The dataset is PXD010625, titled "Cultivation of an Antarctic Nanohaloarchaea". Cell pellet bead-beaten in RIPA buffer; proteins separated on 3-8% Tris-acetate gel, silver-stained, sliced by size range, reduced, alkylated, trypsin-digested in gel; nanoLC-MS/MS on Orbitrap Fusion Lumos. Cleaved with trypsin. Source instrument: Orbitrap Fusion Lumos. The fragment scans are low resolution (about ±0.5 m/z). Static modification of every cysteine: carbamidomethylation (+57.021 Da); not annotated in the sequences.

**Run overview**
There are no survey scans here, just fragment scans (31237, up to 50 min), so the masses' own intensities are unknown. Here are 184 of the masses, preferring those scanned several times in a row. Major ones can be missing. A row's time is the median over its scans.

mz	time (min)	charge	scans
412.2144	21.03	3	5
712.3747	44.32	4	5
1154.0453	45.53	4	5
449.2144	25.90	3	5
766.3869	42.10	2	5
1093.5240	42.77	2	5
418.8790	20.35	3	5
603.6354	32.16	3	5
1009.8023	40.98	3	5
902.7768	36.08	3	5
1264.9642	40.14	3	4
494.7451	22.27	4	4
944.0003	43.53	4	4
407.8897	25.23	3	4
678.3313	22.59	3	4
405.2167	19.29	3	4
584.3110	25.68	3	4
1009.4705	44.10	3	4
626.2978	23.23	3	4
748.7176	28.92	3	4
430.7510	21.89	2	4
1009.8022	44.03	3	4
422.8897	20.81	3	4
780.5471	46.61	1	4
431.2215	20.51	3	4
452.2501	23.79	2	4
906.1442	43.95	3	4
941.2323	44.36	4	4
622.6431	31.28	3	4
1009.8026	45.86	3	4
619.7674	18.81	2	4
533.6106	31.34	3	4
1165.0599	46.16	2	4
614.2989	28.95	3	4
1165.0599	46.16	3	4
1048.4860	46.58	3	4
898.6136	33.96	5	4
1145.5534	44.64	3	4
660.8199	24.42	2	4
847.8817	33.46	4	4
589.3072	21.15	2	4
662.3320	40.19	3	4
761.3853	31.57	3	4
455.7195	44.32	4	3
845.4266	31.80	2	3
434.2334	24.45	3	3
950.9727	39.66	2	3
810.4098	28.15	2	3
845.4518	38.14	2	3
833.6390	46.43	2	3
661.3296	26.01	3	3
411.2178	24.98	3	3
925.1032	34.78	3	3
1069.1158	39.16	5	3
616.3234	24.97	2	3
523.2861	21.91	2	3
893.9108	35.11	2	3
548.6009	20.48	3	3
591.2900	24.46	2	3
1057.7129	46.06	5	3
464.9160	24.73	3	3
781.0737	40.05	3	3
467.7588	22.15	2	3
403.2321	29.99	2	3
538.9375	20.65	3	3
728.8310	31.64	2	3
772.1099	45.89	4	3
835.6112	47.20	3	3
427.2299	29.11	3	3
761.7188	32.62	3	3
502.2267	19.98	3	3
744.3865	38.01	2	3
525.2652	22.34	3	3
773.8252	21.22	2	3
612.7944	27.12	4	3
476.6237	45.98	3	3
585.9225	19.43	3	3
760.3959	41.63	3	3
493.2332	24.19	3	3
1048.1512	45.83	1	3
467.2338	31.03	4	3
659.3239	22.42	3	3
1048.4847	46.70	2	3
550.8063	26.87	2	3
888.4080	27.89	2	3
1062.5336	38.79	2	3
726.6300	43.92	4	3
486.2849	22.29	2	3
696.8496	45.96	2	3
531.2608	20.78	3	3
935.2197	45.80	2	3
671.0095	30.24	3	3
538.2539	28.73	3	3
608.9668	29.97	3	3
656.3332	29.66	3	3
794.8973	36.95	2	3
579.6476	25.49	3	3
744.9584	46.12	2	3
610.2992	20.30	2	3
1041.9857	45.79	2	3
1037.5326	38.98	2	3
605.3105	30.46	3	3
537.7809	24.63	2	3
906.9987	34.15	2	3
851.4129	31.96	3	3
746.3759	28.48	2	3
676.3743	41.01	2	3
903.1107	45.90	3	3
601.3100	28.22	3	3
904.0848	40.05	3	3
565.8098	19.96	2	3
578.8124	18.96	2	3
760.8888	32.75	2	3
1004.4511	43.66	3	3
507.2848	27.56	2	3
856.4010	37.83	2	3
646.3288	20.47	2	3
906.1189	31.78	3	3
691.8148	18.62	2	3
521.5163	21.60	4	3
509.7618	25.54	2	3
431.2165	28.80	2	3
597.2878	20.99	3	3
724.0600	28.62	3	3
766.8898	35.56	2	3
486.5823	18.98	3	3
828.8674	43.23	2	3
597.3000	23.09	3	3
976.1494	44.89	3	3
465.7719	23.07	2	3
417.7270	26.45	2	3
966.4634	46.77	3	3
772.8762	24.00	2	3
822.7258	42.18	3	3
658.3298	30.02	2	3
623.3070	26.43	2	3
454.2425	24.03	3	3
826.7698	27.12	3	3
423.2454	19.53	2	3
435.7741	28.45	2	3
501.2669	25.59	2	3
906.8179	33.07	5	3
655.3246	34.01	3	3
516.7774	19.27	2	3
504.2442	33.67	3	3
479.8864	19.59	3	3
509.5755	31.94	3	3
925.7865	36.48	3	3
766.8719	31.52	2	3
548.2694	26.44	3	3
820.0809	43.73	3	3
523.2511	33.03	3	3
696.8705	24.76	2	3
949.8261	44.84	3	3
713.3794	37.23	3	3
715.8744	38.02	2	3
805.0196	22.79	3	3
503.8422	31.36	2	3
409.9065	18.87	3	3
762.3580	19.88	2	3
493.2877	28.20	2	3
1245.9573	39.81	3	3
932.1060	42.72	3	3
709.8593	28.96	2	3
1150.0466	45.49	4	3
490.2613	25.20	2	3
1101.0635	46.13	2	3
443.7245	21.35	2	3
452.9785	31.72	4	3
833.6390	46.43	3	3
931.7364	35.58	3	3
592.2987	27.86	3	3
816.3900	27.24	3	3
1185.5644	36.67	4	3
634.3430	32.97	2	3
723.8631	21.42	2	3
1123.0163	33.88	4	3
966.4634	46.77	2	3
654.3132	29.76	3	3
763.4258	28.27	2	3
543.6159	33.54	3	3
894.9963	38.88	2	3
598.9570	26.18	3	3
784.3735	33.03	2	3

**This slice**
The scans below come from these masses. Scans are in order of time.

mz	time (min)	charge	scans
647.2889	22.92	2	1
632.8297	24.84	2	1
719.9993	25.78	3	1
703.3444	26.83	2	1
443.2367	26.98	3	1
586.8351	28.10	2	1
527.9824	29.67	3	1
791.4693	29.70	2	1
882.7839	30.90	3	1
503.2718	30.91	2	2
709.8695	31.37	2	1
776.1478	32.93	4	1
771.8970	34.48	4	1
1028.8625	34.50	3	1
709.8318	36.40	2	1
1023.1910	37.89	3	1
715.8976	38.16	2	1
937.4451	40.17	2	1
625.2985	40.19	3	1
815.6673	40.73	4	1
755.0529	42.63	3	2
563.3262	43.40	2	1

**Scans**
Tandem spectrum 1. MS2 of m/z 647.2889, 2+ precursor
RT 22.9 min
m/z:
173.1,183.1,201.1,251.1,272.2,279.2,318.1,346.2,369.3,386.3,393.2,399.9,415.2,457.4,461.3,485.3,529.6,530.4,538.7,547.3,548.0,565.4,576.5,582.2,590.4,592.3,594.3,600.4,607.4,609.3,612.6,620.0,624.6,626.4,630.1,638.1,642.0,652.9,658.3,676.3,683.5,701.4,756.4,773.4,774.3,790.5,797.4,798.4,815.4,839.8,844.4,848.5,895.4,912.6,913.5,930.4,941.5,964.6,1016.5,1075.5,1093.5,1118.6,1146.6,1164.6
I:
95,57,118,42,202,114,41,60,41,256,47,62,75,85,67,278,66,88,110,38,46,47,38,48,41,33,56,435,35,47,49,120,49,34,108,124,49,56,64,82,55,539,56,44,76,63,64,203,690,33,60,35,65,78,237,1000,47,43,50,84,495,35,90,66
Marked peaks: 272.2 is y2 +PR, 386.3 is y3 +N, 485.3 is y4 +V, 600.4 is y5 +D, 701.4 is y6 +T, 815.4 is y7 +N, 930.4 is y8 +D, 1093.5 is y9 +Y, 547.3 is y9++, 1164.6 is y10 +A, 201.1 is b2 +EA, 369.3 is y3-NH3, 582.2 is y5-H2O, 683.5 is y6-H2O, 797.4 is y7-H2O, 798.4 is y7-NH3, 913.5 is y8-NH3, 1075.5 is y9-H2O, 1146.6 is y10-H2O, 183.1 is b2-H2O, 346.2 is b3-H2O, 461.3 is b4-H2O, 676.3 is b6-H2O, 173.1 is a2, 638.1 is prec-H2O++
Proposed sequence: EAYDNTDVNPR
Reliability: 99%

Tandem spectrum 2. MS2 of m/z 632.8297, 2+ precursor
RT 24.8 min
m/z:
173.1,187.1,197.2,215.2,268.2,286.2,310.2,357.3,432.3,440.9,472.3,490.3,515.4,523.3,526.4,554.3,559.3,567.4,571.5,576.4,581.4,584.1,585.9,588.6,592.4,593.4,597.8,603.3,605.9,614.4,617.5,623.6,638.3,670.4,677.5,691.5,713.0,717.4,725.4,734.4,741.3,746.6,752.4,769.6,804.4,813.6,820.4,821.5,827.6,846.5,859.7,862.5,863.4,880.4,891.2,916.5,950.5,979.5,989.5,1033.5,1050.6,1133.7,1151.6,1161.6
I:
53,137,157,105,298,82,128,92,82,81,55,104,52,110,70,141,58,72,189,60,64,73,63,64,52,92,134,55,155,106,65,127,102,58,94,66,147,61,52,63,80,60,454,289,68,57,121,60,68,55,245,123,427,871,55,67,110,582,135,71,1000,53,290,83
Marked peaks: 310.2 is y2 +YK, 523.3 is y4 +NV, 638.3 is y5 +D, 752.4 is y6 +N, 880.4 is y7 +Q, 440.9 is y7++, 979.5 is y8 +V, 490.3 is y8++, 1050.6 is y9 +A, 1151.6 is y10 +T, 576.4 is y10++, 215.2 is b2 +LT, 286.2 is b3 +A, 734.4 is y6-H2O, 862.5 is y7-H2O, 863.4 is y7-NH3, 1033.5 is y9-NH3, 1133.7 is y10-H2O, 197.2 is b2-H2O, 268.2 is b3-H2O, 725.4 is b7-NH3, 187.1 is a2, 357.3 is a4
Proposed sequence: LTAVQNDNVYK
Reliability: 99%

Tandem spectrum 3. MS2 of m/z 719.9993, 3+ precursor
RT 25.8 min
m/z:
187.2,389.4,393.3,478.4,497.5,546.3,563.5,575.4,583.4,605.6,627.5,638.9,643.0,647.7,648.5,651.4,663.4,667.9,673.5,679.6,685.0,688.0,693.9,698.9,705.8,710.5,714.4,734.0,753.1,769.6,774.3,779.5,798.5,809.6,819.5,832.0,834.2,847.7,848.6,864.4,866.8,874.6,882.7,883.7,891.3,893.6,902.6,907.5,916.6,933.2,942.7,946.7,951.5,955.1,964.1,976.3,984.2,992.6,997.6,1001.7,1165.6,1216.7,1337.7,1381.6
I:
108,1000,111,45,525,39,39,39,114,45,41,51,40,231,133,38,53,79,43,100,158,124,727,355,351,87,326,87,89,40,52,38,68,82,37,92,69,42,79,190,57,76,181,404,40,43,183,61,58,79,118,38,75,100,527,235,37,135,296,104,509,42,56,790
Marked peaks: 393.3 is y3 +MSR, 647.7 is y11++, 705.8 is y12++ +D, 734.0 is y13++ +G, 864.4 is b8, 497.5 is b9++ +E, 1381.6 is b13, 883.7 is b16++ +LRD, 992.6 is b18++ +MS, 638.9 is y11-H2O++, 187.2 is a2, 389.4 is y10+++ or y6++, 583.4 is y10++ or b11++, 1165.6 is y10 or b11, 714.4 is prec-H2O+++
Proposed sequence: TIYTGRGDEGDTDLRDMSR
Reliability: 99%

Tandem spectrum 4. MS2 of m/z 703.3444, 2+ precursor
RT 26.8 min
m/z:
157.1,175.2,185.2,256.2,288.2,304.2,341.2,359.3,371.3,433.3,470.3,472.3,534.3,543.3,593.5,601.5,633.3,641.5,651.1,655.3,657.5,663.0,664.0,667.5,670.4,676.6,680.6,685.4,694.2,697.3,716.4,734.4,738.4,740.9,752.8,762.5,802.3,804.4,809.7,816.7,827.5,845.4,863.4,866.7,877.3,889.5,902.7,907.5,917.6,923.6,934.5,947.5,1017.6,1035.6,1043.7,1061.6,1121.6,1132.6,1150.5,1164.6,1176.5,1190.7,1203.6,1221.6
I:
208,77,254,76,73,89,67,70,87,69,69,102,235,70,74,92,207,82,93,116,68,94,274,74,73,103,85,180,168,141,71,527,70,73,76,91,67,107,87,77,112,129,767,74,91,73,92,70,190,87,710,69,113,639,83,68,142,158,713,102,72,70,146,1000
Marked peaks: 175.2 is y1 +R, 304.2 is y2 +E, 433.3 is y3 +E, 534.3 is y4 +T, 633.3 is y5 +V, 734.4 is y6 +T, 863.4 is y7 +E, 934.5 is y8 +A, 1035.6 is y9 +T, 1150.5 is y10 +D, 1221.6 is y11 +A, 185.2 is b2 +AL, 256.2 is b3 +A, 371.3 is b4 +D, 472.3 is b5 +T, 543.3 is b6 +A, 716.4 is y6-H2O, 845.4 is y7-H2O, 1017.6 is y9-H2O, 1132.6 is y10-H2O, 157.1 is a2 or y1-H2O, 1203.6 is y11-H2O or a12, 694.2 is prec-H2O++
Proposed sequence: ALADTAETVTEER
Reliability: 99%

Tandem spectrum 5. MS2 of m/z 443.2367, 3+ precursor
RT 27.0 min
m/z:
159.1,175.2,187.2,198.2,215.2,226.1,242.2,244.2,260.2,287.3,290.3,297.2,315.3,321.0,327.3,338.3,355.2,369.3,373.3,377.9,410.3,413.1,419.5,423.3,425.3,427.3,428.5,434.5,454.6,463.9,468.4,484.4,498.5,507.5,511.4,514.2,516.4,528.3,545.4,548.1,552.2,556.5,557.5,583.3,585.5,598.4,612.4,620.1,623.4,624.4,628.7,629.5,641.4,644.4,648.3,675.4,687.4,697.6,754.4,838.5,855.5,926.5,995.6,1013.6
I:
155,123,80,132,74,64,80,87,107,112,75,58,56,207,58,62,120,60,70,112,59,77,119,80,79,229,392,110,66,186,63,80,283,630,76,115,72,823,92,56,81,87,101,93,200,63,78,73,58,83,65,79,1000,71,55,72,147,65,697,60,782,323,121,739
Marked peaks: 175.2 is y1 +R, 290.3 is y2 +D, 427.3 is y3 +H, 528.3 is y4 +T, 641.4 is y5 +L, 754.4 is y6 +L, 377.9 is y6++, 855.5 is y7 +T, 428.5 is y7++, 926.5 is y8 +A, 463.9 is y8++, 1013.6 is y9 +S, 507.5 is y9++, 585.5 is y11++ +GV, 159.1 is b2 +AS, 315.3 is b4 +GV, 687.4 is b8, 623.4 is y5-H2O, 624.4 is y5-NH3, 838.5 is y7-NH3, 995.6 is y9-H2O, 498.5 is y9-H2O++, 198.2 is b3-H2O, 297.2 is b4-H2O
Proposed sequence: ASGVSATLLTHDR
Reliability: 99%

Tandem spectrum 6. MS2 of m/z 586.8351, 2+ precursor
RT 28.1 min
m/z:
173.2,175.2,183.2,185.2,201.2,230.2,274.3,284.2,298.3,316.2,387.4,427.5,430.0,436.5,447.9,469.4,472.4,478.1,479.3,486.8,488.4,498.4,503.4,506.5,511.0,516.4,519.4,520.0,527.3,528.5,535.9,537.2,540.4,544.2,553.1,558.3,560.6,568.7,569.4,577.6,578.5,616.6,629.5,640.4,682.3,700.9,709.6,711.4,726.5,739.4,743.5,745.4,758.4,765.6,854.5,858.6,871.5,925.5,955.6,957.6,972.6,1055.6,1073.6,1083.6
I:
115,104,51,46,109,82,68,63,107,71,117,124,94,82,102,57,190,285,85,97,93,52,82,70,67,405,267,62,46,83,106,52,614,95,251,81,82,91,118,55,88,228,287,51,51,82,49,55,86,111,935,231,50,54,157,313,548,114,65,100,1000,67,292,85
Marked peaks: 175.2 is y1 +R, 387.4 is y3 +IV, 516.4 is y4 +E, 629.5 is y5 +I, 743.5 is y6 +N, 871.5 is y7 +Q, 436.5 is y7++, 972.6 is y8 +T, 486.8 is y8++, 1073.6 is y9 +T, 201.2 is b2 +VT, 498.4 is y4-H2O, 726.5 is y6-NH3, 854.5 is y7-NH3, 955.6 is y8-NH3, 1055.6 is y9-H2O, 183.2 is b2-H2O, 284.2 is b3-H2O, 527.3 is b5-NH3, 640.4 is b6-NH3, 173.2 is a2, 758.4 is a7
Proposed sequence: VTTQNIEIVR
Reliability: 99%

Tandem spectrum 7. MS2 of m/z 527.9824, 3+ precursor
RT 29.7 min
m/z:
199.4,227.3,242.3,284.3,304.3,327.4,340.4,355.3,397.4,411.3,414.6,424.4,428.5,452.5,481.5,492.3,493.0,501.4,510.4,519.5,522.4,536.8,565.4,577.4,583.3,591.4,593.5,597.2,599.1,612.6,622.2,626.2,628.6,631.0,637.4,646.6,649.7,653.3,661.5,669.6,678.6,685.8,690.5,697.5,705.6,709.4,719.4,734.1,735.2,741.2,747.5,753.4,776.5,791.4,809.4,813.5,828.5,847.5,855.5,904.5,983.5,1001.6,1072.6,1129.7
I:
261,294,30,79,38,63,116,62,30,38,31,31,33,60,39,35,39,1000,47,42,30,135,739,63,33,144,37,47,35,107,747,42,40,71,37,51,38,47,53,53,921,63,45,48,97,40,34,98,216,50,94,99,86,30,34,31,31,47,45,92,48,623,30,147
Marked peaks: 591.4 is y6, 719.4 is y7 +K, 776.5 is y8 +G, 847.5 is y9 +A, 424.4 is y9++, 904.5 is y10 +G, 1001.6 is y11 +P, 501.4 is y11++, 1072.6 is y12 +A, 536.8 is y12++, 1129.7 is y13 +G, 565.4 is y13++, 622.2 is y14++ +L, 678.6 is y15++ +L, 735.2 is y16++ +L, 227.3 is b2 +IL, 340.4 is b3 +L, 510.4 is b5 +LG
Proposed sequence: ILLLGAPGAGKGTQSAK
Reliability: 70%
Other contenders: ILILGAPGAGKGTQSAK, 25%
Mass alone cannot separate the I and L versions.

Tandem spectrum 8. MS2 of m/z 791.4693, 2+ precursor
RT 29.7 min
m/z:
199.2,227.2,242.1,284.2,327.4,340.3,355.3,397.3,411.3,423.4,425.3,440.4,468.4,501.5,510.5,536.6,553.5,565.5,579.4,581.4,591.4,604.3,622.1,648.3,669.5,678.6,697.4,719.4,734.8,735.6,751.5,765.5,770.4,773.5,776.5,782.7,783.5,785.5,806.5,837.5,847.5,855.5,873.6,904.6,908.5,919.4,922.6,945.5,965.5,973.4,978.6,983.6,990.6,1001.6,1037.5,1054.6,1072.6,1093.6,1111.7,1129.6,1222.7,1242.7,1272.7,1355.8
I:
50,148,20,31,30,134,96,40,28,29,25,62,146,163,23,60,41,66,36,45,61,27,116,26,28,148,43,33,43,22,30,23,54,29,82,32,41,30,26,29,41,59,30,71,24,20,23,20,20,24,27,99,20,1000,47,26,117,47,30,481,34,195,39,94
Marked peaks: 591.4 is y6, 719.4 is y7 +K, 776.5 is y8 +G, 847.5 is y9 +A, 904.6 is y10 +G, 1001.6 is y11 +P, 501.5 is y11++, 1072.6 is y12 +A, 1129.6 is y13 +G, 565.5 is y13++, 1242.7 is y14 +L, 622.1 is y14++, 1355.8 is y15 +L, 227.2 is b2 +IL, 340.3 is b3 +L, 510.5 is b5 +LG, 581.4 is b6 +A, 806.5 is b9 +PGA, 983.6 is y11-H2O, 1054.6 is y12-H2O, 1111.7 is y13-H2O, 199.2 is a2, 425.3 is a4, 553.5 is a6, 678.6 is b7 or y15++
Proposed sequence: ILLLGAPGAGKGTQSAK
Reliability: 70%
Other contenders: ILILGAPGAGKGTQSAK, 25%
Mass alone cannot separate the I and L versions.

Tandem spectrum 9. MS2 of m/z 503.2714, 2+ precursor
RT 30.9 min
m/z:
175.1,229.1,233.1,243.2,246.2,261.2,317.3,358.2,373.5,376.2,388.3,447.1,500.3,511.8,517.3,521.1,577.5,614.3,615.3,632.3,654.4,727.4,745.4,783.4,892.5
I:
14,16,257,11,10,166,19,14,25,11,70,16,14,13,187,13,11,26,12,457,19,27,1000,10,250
Marked peaks: 175.1 is y1 +R, 317.3 is y3 +AA, 388.3 is y4 +A, 517.3 is y5 +E, 632.3 is y6 +D, 745.4 is y7 +L, 373.5 is y7++, 892.5 is y8 +F, 261.2 is b2 +LF, 614.3 is y6-H2O, 727.4 is y7-H2O, 243.2 is b2-H2O, 233.1 is a2
Proposed sequence: LFLDEAAAR
Reliability: 99%

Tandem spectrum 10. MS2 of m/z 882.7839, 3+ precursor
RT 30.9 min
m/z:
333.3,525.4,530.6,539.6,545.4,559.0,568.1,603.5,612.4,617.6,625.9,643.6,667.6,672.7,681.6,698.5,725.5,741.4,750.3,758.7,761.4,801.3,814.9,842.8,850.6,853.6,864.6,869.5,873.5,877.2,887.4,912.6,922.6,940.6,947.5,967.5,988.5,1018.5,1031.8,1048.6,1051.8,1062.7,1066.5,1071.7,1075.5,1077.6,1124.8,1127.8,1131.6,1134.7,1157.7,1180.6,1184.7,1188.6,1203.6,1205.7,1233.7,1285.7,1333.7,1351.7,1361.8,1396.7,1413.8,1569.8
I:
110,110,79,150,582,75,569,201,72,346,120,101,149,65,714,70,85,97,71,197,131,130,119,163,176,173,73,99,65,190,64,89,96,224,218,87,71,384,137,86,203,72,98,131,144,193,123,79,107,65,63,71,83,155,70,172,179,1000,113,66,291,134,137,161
Marked peaks: 333.3 is y3 +ASR, 545.4 is y5 +PD, 761.4 is y7 +TD, 947.5 is y8 +W, 1018.5 is y9 +A, 1131.6 is y10 +I, 1188.6 is y11 +G, 1285.7 is y12 +P, 643.6 is y12++, 1413.8 is y13 +Q, 1569.8 is y15 +GV, 612.4 is b5, 725.5 is b6 +L, 853.6 is b7 +Q, 940.6 is b8 +S, 1077.6 is b9 +H, 539.6 is b9++, 1134.7 is b10 +G, 568.1 is b10++, 1233.7 is b11 +V, 617.6 is b11++, 1361.8 is b12 +Q, 681.6 is b12++, 758.7 is b14++ +PG, 814.9 is b15++ +I, 850.6 is b16++ +A, 1051.8 is b19++ +WTD, 1157.7 is b21++ +PD, 1396.7 is y13-NH3, 698.5 is y13-H2O++, 922.6 is b8-H2O, 912.6 is a8, 1205.7 is a11, 877.2 is prec-H2O+++
Proposed sequence: RIVNELQSHGVQPGIAWTDPDASR
Reliability: 99%

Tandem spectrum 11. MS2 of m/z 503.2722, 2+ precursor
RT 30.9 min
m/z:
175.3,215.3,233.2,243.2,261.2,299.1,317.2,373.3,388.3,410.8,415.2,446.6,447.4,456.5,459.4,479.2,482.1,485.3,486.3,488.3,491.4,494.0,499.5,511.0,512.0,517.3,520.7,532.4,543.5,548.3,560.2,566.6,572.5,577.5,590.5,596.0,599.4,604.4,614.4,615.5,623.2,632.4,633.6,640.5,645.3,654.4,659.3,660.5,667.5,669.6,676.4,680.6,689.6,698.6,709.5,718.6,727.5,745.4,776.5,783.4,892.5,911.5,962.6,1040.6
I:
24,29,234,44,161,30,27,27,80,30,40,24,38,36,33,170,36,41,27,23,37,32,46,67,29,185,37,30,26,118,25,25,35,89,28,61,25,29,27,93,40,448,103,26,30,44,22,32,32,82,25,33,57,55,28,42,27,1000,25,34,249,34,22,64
The same precursor as scan 9 and at about the same time. Shared peaks include scan 9's b2, y1, y3, y4, y5, y6, y7 and y8.
Marked peaks: 175.3 is y1 +R, 317.2 is y3 +AA, 388.3 is y4 +A, 517.3 is y5 +E, 632.4 is y6 +D, 745.4 is y7 +L, 892.5 is y8 +F, 261.2 is b2 +LF, 614.4 is y6-H2O, 727.5 is y7-H2O, 243.2 is b2-H2O, 233.2 is a2, 633.6 is y6 isotope
Proposed sequence: LFLDEAAAR
Reliability: 99%

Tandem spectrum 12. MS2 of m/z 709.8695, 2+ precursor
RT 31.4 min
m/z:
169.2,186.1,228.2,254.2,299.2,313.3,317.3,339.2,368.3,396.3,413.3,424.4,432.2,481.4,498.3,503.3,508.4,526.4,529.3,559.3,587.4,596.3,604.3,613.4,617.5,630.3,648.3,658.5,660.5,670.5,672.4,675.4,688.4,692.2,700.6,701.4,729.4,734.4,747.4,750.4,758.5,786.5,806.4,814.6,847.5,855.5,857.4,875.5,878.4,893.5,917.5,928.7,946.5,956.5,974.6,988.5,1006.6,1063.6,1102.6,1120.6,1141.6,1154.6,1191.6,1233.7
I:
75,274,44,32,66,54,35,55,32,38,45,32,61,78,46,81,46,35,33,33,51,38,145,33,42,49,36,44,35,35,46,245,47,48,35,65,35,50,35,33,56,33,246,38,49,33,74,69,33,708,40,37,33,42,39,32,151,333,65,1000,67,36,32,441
Marked peaks: 317.3 is y3 +AVK, 432.2 is y4 +D, 503.3 is y5 +A, 604.3 is y6 +T, 675.4 is y7 +A, 806.4 is y8 +M, 893.5 is y9 +S, 1006.6 is y10 +L, 1063.6 is y11 +G, 1120.6 is y12 +G, 1233.7 is y13 +L, 617.5 is y13++, 186.1 is b2 +GQ, 413.3 is b5 +LGG, 526.4 is b6 +L, 613.4 is b7 +S, 228.2 is y2-H2O, 587.4 is y6-NH3, 658.5 is y7-NH3, 875.5 is y9-H2O, 988.5 is y10-H2O, 169.2 is b2-NH3, 339.2 is b4-NH3, 396.3 is b5-NH3, 508.4 is b6-H2O, 596.3 is b7-NH3, 498.3 is a6
Proposed sequence: GQLGGLSMATADAVK
Reliability: 99%

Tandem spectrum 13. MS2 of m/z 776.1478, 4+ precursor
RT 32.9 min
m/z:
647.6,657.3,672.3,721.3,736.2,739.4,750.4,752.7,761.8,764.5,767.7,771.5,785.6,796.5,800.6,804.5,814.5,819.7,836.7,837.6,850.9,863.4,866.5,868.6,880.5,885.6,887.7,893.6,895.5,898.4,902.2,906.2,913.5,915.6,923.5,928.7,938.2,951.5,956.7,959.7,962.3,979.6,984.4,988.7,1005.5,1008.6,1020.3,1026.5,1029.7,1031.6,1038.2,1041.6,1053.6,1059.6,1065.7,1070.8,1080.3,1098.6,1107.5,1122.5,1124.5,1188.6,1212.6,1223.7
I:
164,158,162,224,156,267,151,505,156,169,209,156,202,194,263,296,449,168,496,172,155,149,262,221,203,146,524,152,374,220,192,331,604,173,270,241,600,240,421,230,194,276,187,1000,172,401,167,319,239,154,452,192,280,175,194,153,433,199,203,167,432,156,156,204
Marked peaks: 785.6 is y7, 1188.6 is y10 +CDK, 836.7 is y15++, 887.7 is y16++ +T, 938.2 is y17++ +T, 988.7 is y18++ +T, 1038.2 is y19++ +V, 814.5 is b7, 1026.5 is b9 +VL, 800.6 is b15++, 895.5 is y8-H2O or b8-H2O, 913.5 is y8 or b8
Proposed sequence: QLLQDTDVLVTTTGNVDVCDKHM[Oxidation]LAAVK isolated at M+1
Reliability: 90%

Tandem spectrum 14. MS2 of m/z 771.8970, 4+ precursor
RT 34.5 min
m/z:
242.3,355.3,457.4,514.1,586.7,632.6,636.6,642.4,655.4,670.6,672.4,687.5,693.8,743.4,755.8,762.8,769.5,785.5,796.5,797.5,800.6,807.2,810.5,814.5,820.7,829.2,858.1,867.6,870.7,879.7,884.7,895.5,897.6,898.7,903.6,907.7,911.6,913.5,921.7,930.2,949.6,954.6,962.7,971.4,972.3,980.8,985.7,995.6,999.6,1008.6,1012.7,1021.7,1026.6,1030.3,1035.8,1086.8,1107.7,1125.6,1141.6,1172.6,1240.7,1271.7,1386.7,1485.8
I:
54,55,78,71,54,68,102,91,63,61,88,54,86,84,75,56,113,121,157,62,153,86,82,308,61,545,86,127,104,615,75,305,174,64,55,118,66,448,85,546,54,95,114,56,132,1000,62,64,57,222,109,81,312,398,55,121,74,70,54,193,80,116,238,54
Marked peaks: 632.6 is y6, 769.5 is y7 +H, 897.6 is y8 +K, 1012.7 is y9 +D, 1172.6 is y10 +C, 1271.7 is y11 +V, 636.6 is y11++, 1386.7 is y12 +D, 693.8 is y12++, 829.2 is y15++ +GNV, 879.7 is y16++ +T, 930.2 is y17++ +T, 980.8 is y18++ +T, 1030.3 is y19++ +V, 1086.8 is y20++ +L, 242.3 is b2 +QL, 355.3 is b3 +L, 814.5 is b7, 913.5 is b8 +V, 1026.6 is b9 +L, 1125.6 is b10 +V, 907.7 is b17++, 995.6 is y9-NH3, 870.7 is y16-H2O++, 895.5 is b8-H2O, 1008.6 is b9-H2O, 1107.7 is b10-H2O, 743.4 is b14++ or y13++, 796.5 is b7-H2O or y22+++, 800.6 is y14++ or b15++
Proposed sequence: QLLQDTDVLVTTTGNVDVCDKHMLAAVK
Reliability: 99%

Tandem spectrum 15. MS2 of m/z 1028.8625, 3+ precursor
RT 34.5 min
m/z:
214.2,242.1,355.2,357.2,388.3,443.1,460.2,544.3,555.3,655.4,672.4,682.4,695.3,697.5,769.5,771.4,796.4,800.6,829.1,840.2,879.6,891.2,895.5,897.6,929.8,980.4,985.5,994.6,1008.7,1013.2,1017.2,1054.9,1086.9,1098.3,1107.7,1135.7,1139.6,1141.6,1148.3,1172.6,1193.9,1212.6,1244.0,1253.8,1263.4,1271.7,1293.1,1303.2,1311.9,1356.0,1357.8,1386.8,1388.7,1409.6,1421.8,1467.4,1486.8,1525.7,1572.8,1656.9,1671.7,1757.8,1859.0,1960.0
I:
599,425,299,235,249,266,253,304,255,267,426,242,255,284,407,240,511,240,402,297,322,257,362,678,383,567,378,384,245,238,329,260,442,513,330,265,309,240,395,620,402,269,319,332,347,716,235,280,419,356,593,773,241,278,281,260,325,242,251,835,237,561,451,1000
Same neutral mass as scan 14, at another charge and at about the same time. The peaks in common include that scan's y7, y8, y10, y11, y12, y15++, y17++ and y20++.
Marked peaks: 388.3 is y4, 769.5 is y7 +HML, 897.6 is y8 +K, 1172.6 is y10 +CD, 1271.7 is y11 +V, 1386.8 is y12 +D, 1656.9 is y15 +GNV, 829.1 is y15++, 1757.8 is y16 +T, 1859.0 is y17 +T, 929.8 is y17++, 1960.0 is y18 +T, 1086.9 is y20++ +LV, 1193.9 is y22++ +DV, 1244.0 is y23++ +T, 242.1 is b2 +QL, 355.2 is b3 +L, 994.6 is y9-H2O, 682.4 is b6-NH3, 895.5 is b8-H2O, 1107.7 is b10-H2O, 214.2 is a2, 796.4 is b7-H2O or y22+++, 800.6 is y14++ or b15++, 879.6 is y16++ or y8-H2O, 980.4 is y18++ or b27+++
Proposed sequence: QLLQDTDVLVTTTGNVDVCDKHMLAAVK
Reliability: 99%

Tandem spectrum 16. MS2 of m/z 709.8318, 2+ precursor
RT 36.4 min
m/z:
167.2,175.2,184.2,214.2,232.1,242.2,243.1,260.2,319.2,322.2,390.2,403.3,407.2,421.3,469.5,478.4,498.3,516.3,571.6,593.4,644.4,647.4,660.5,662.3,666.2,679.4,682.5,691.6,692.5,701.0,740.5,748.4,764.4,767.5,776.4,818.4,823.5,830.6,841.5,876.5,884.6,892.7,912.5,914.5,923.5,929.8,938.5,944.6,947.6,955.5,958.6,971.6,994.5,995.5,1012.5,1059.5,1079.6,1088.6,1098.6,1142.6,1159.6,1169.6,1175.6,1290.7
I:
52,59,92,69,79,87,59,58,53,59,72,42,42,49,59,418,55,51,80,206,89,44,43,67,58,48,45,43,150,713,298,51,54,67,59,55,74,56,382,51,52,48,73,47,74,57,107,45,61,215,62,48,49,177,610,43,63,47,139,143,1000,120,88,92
Marked peaks: 175.2 is y1 +R, 322.2 is y2 +F, 421.3 is y3 +V, 478.4 is y4 +G, 593.4 is y5 +D, 740.5 is y6 +F, 841.5 is y7 +T, 955.5 is y8 +N, 1012.5 is y9 +G, 1159.6 is y10 +F, 1290.7 is y11 +M, 260.2 is b2 +QM, 407.2 is b3 +F, 679.4 is b6 +GNT, 403.3 is y3-H2O, 823.5 is y7-H2O, 938.5 is y8-NH3, 994.5 is y9-H2O, 995.5 is y9-NH3, 1142.6 is y10-NH3, 242.2 is b2-H2O, 390.2 is b3-NH3, 662.3 is b6-NH3, 923.5 is b8-H2O, 1079.6 is b10-H2O, 232.1 is a2, 701.0 is prec-H2O++
Proposed sequence: QMFGNTFDGVFR
Reliability: 99%

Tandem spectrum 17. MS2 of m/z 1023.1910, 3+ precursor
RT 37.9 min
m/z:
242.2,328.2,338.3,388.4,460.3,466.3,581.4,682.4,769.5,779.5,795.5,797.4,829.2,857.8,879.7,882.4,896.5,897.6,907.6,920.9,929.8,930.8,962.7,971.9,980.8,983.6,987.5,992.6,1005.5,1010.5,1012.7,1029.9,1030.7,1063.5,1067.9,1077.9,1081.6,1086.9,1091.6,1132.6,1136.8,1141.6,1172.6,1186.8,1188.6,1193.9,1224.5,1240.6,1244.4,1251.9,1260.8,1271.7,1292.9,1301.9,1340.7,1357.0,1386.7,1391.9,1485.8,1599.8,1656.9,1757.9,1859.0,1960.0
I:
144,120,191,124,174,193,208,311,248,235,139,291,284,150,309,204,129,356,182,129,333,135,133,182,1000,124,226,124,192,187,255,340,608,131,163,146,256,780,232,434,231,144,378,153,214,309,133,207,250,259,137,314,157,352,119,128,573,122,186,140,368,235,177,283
Against scan 14, the neutral mass is about 17.01 Da lighter. The peaks in common include scan 14's y11, y12, y15++, y16++, y17++, y18++, y19++ and y20++. Moved by the same mass: that scan's b3 to 338.3, b7 to 797.4, b8 to 896.5.
Marked peaks: 388.4 is y4, 769.5 is y7 +HML, 897.6 is y8 +K, 1012.7 is y9 +D, 1172.6 is y10 +C, 1271.7 is y11 +V, 1386.7 is y12 +D, 1485.8 is y13 +V, 1599.8 is y14 +N, 1656.9 is y15 +G, 829.2 is y15++, 1757.9 is y16 +T, 879.7 is y16++, 1859.0 is y17 +T, 929.8 is y17++, 1960.0 is y18 +T, 980.8 is y18++, 1029.9 is y19++ +V, 1086.9 is y20++ +L, 1193.9 is y22++ +DV, 1244.4 is y23++ +T, 1301.9 is y24++ +D, 338.3 is b3 +[Gln->pyro-Glu]-QLL, 466.3 is b4 +Q, 581.4 is b5 +D, 682.4 is b6 +T, 797.4 is b7 +D, 896.5 is b8 +V, 1340.7 is b24++, 920.9 is y17-H2O++, 779.5 is b7-H2O, 992.6 is b9-NH3, 1091.6 is b10-NH3, 1292.9 is y24-H2O++ or b12-H2O
Proposed sequence: [Gln->pyro-Glu]-QLLQDTDVLVTTTGNVDVCDKHMLAAVK
Reliability: 99%

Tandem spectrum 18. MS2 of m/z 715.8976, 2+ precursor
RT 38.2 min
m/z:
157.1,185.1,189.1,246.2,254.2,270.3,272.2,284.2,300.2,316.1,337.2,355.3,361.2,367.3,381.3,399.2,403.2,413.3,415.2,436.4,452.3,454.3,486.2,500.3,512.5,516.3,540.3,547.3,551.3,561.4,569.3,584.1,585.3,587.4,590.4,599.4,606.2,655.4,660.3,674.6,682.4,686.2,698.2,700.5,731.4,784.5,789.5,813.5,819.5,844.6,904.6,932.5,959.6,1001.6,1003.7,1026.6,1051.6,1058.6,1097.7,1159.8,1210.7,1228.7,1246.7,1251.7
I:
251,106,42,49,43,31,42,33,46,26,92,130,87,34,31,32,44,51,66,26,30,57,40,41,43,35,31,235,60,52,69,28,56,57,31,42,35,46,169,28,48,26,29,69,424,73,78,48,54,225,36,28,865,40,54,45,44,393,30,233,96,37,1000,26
Marked peaks: 246.2 is y2 +VK, 361.2 is y3 +D, 547.3 is y4 +W, 660.3 is y5 +L, 731.4 is y6 +A, 844.6 is y7 +I, 959.6 is y8 +D, 1058.6 is y9 +V, 1159.8 is y10 +T, 1246.7 is y11 +S, 185.1 is b2 +AI, 272.2 is b3 +S, 587.4 is b6 +TVD, 700.5 is b7 +I, 1228.7 is y11-H2O, 254.2 is b3-H2O, 355.3 is b4-H2O, 454.3 is b5-H2O, 569.3 is b6-H2O, 682.4 is b7-H2O, 157.1 is a2
Proposed sequence: AISTVDIALWDVK
Reliability: 99%

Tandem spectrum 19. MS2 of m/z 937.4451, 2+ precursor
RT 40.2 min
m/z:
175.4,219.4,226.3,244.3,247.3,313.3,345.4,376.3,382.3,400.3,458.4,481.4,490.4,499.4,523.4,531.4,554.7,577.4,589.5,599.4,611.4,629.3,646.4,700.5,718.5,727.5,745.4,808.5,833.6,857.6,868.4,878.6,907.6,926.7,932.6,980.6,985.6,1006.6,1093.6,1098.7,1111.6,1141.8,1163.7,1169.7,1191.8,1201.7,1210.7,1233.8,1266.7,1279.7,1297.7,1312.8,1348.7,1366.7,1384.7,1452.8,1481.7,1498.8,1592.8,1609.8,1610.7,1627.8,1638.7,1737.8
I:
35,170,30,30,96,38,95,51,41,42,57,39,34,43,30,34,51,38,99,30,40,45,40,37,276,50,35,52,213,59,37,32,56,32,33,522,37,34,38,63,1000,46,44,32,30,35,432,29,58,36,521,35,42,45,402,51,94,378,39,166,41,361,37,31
Marked peaks: 345.4 is y3 +GLR, 458.4 is y4 +I, 589.5 is y5 +M, 718.5 is y6 +E, 833.6 is y7 +D, 980.6 is y8 +F, 1111.6 is y9 +M, 1210.7 is y10 +V, 1297.7 is y11 +S, 1384.7 is y12 +S, 1498.8 is y13 +N, 1627.8 is y14 +E, 247.3 is b2 +FV, 376.3 is b3 +E, 490.4 is b4 +N, 577.4 is b5 +S, 700.5 is y6-H2O, 1093.6 is y9-H2O, 1279.7 is y11-H2O, 1366.7 is y12-H2O, 1481.7 is y13-NH3, 1609.8 is y14-H2O, 646.4 is b6-H2O, 745.4 is b7-H2O, 219.4 is a2, 1610.7 is y14-H2O isotope
Proposed sequence: FVENSSVMFDEMIGLR
Reliability: 99%

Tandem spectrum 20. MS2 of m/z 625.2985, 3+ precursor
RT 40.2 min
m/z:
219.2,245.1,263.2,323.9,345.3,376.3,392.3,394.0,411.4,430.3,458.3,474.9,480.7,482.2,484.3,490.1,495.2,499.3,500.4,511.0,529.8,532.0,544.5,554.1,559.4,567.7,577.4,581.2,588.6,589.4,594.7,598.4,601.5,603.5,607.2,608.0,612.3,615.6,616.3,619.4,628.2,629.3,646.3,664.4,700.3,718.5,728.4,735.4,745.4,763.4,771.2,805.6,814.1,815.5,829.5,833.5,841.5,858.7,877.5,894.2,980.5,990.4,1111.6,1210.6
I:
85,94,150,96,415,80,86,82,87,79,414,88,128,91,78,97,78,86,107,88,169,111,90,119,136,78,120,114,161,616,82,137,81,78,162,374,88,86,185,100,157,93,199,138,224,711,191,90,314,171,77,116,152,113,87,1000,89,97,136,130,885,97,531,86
The same neutral mass as scan 19, in a different charge state and at about the same time. Shared peaks include that scan's y3, y4, y5, y6, y7, y8, y9 and y10.
Marked peaks: 345.3 is y3 +GLR, 458.3 is y4 +I, 589.4 is y5 +M, 718.5 is y6 +E, 833.5 is y7 +D, 980.5 is y8 +F, 1111.6 is y9 +M, 1210.6 is y10 +V, 376.3 is b3 +FVE, 577.4 is b5 +NS, 664.4 is b6 +S, 763.4 is b7 +V, 815.5 is y7-H2O, 805.6 is y14-H2O++, 646.3 is b6-H2O, 745.4 is b7-H2O, 841.5 is b15-H2O++, 219.2 is a2, 735.4 is a7, 619.4 is prec-H2O+++
Proposed sequence: FVENSSVMFDEMIGLR
Reliability: 99%

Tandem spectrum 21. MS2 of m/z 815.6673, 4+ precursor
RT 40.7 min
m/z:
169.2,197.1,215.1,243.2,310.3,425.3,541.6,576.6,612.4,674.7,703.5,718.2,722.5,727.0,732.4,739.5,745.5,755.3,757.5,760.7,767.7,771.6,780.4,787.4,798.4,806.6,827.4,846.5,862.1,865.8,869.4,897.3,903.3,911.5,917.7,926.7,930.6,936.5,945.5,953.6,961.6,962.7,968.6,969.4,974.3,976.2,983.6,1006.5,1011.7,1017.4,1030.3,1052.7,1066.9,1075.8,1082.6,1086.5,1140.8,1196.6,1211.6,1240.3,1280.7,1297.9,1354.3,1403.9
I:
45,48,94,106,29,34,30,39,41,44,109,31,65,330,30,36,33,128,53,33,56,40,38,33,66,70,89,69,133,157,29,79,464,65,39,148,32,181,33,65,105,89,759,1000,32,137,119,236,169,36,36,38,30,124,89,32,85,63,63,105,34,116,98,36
Marked peaks: 732.4 is y6, 846.5 is y7 +N, 983.6 is y8 +H, 1082.6 is y9 +V, 1211.6 is y10 +E, 703.5 is y12++ +GH, 862.1 is y15++ +STE, 926.7 is y16++ +E, 976.2 is y17++ +V, 1011.7 is y18++ +A, 1075.8 is y19++ +K, 1196.6 is y21++ +LE, 1240.3 is y22++ +S, 827.4 is y22+++, 1297.9 is y23++ +D, 865.8 is y23+++, 1354.3 is y24++ +L, 903.3 is y24+++, 1403.9 is y25++ +V, 936.5 is y25+++, 968.6 is y26+++ +P, 1006.5 is y27+++ +L, 243.2 is b2 +EL, 780.4 is b7, 215.1 is a2
Proposed sequence: ELLPVLDSLEKAVESTEGHEVHNEEVVTR isolated at M+1
Reliability: 99%

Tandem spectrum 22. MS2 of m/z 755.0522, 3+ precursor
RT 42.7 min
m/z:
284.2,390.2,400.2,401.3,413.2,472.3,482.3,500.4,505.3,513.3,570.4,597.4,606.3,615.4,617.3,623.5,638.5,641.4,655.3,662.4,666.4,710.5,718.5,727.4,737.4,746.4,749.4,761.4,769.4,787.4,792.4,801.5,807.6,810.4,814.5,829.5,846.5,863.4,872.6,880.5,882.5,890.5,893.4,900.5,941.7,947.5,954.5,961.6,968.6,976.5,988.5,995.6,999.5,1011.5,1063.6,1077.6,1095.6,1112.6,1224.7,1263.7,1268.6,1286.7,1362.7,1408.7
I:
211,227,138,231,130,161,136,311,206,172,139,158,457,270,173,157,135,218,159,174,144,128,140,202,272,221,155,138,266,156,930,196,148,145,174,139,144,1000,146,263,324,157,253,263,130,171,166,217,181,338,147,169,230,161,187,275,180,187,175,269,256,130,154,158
Marked peaks: 390.2 is y4, 505.3 is y5 +D, 606.3 is y6 +T, 792.4 is y7 +W, 863.4 is y8 +A, 976.5 is y9 +L, 1077.6 is y10 +T, 1263.7 is y12 +DA, 1362.7 is y13 +V, 500.4 is b5, 597.4 is b6 +P, 801.5 is b8 +GF, 900.5 is b9 +V, 999.5 is b10 +V, 1286.7 is b13 +DAT, 623.5 is y12-H2O++, 482.3 is b5-H2O, 1268.6 is b13-H2O, 472.3 is a5
Proposed sequence: VASLEPGFVVDATLAWTDGSAR isolated at M+1
Reliability: 99%

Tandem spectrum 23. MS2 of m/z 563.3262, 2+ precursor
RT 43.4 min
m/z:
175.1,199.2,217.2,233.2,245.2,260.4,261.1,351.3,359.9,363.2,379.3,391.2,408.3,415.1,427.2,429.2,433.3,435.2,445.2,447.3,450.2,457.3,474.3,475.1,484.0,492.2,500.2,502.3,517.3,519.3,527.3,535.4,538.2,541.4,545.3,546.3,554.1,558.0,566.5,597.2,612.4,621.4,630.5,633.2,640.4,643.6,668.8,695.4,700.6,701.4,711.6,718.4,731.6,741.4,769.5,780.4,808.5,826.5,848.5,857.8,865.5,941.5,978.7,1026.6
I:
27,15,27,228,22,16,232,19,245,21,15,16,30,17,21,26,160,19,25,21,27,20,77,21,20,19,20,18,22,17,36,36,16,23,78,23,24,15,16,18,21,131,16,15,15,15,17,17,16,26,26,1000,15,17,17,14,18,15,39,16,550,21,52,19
Marked peaks: 175.1 is y1 +R, 474.3 is y4 +SLV, 621.4 is y5 +F, 718.4 is y6 +P, 359.9 is y6++, 865.5 is y7 +F, 433.3 is y7++, 978.7 is y8 +L, 261.1 is b2 +FL, 408.3 is b3 +F, 457.3 is y4-NH3, 701.4 is y6-NH3, 848.5 is y7-NH3, 233.2 is a2, 475.1 is y4 isotope
Proposed sequence: FLFPFSLVR
Reliability: 99%

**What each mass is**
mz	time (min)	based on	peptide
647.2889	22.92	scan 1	EAYDNTDVNPR
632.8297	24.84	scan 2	LTAVQNDNVYK
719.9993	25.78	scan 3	TIYTGRGDEGDTDLRDMSR
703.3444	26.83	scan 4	ALADTAETVTEER
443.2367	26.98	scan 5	ASGVSATLLTHDR
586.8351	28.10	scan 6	VTTQNIEIVR
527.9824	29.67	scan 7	ILLLGAPGAGKGTQSAK (I or L uncertain)
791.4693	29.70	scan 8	ILLLGAPGAGKGTQSAK (I or L uncertain)
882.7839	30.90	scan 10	RIVNELQSHGVQPGIAWTDPDASR
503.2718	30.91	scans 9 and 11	LFLDEAAAR
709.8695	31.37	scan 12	GQLGGLSMATADAVK
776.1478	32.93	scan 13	QLLQDTDVLVTTTGNVDVCDKHM[Oxidation]LAAVK isolated at M+1
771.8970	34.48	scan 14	QLLQDTDVLVTTTGNVDVCDKHMLAAVK
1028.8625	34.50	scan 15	QLLQDTDVLVTTTGNVDVCDKHMLAAVK
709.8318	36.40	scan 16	QMFGNTFDGVFR
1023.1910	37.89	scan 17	[Gln->pyro-Glu]-QLLQDTDVLVTTTGNVDVCDKHMLAAVK
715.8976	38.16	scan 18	AISTVDIALWDVK
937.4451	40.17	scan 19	FVENSSVMFDEMIGLR
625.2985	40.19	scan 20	FVENSSVMFDEMIGLR
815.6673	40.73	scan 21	ELLPVLDSLEKAVESTEGHEVHNEEVVTR isolated at M+1
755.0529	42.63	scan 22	VASLEPGFVVDATLAWTDGSAR isolated at M+1
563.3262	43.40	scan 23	FLFPFSLVR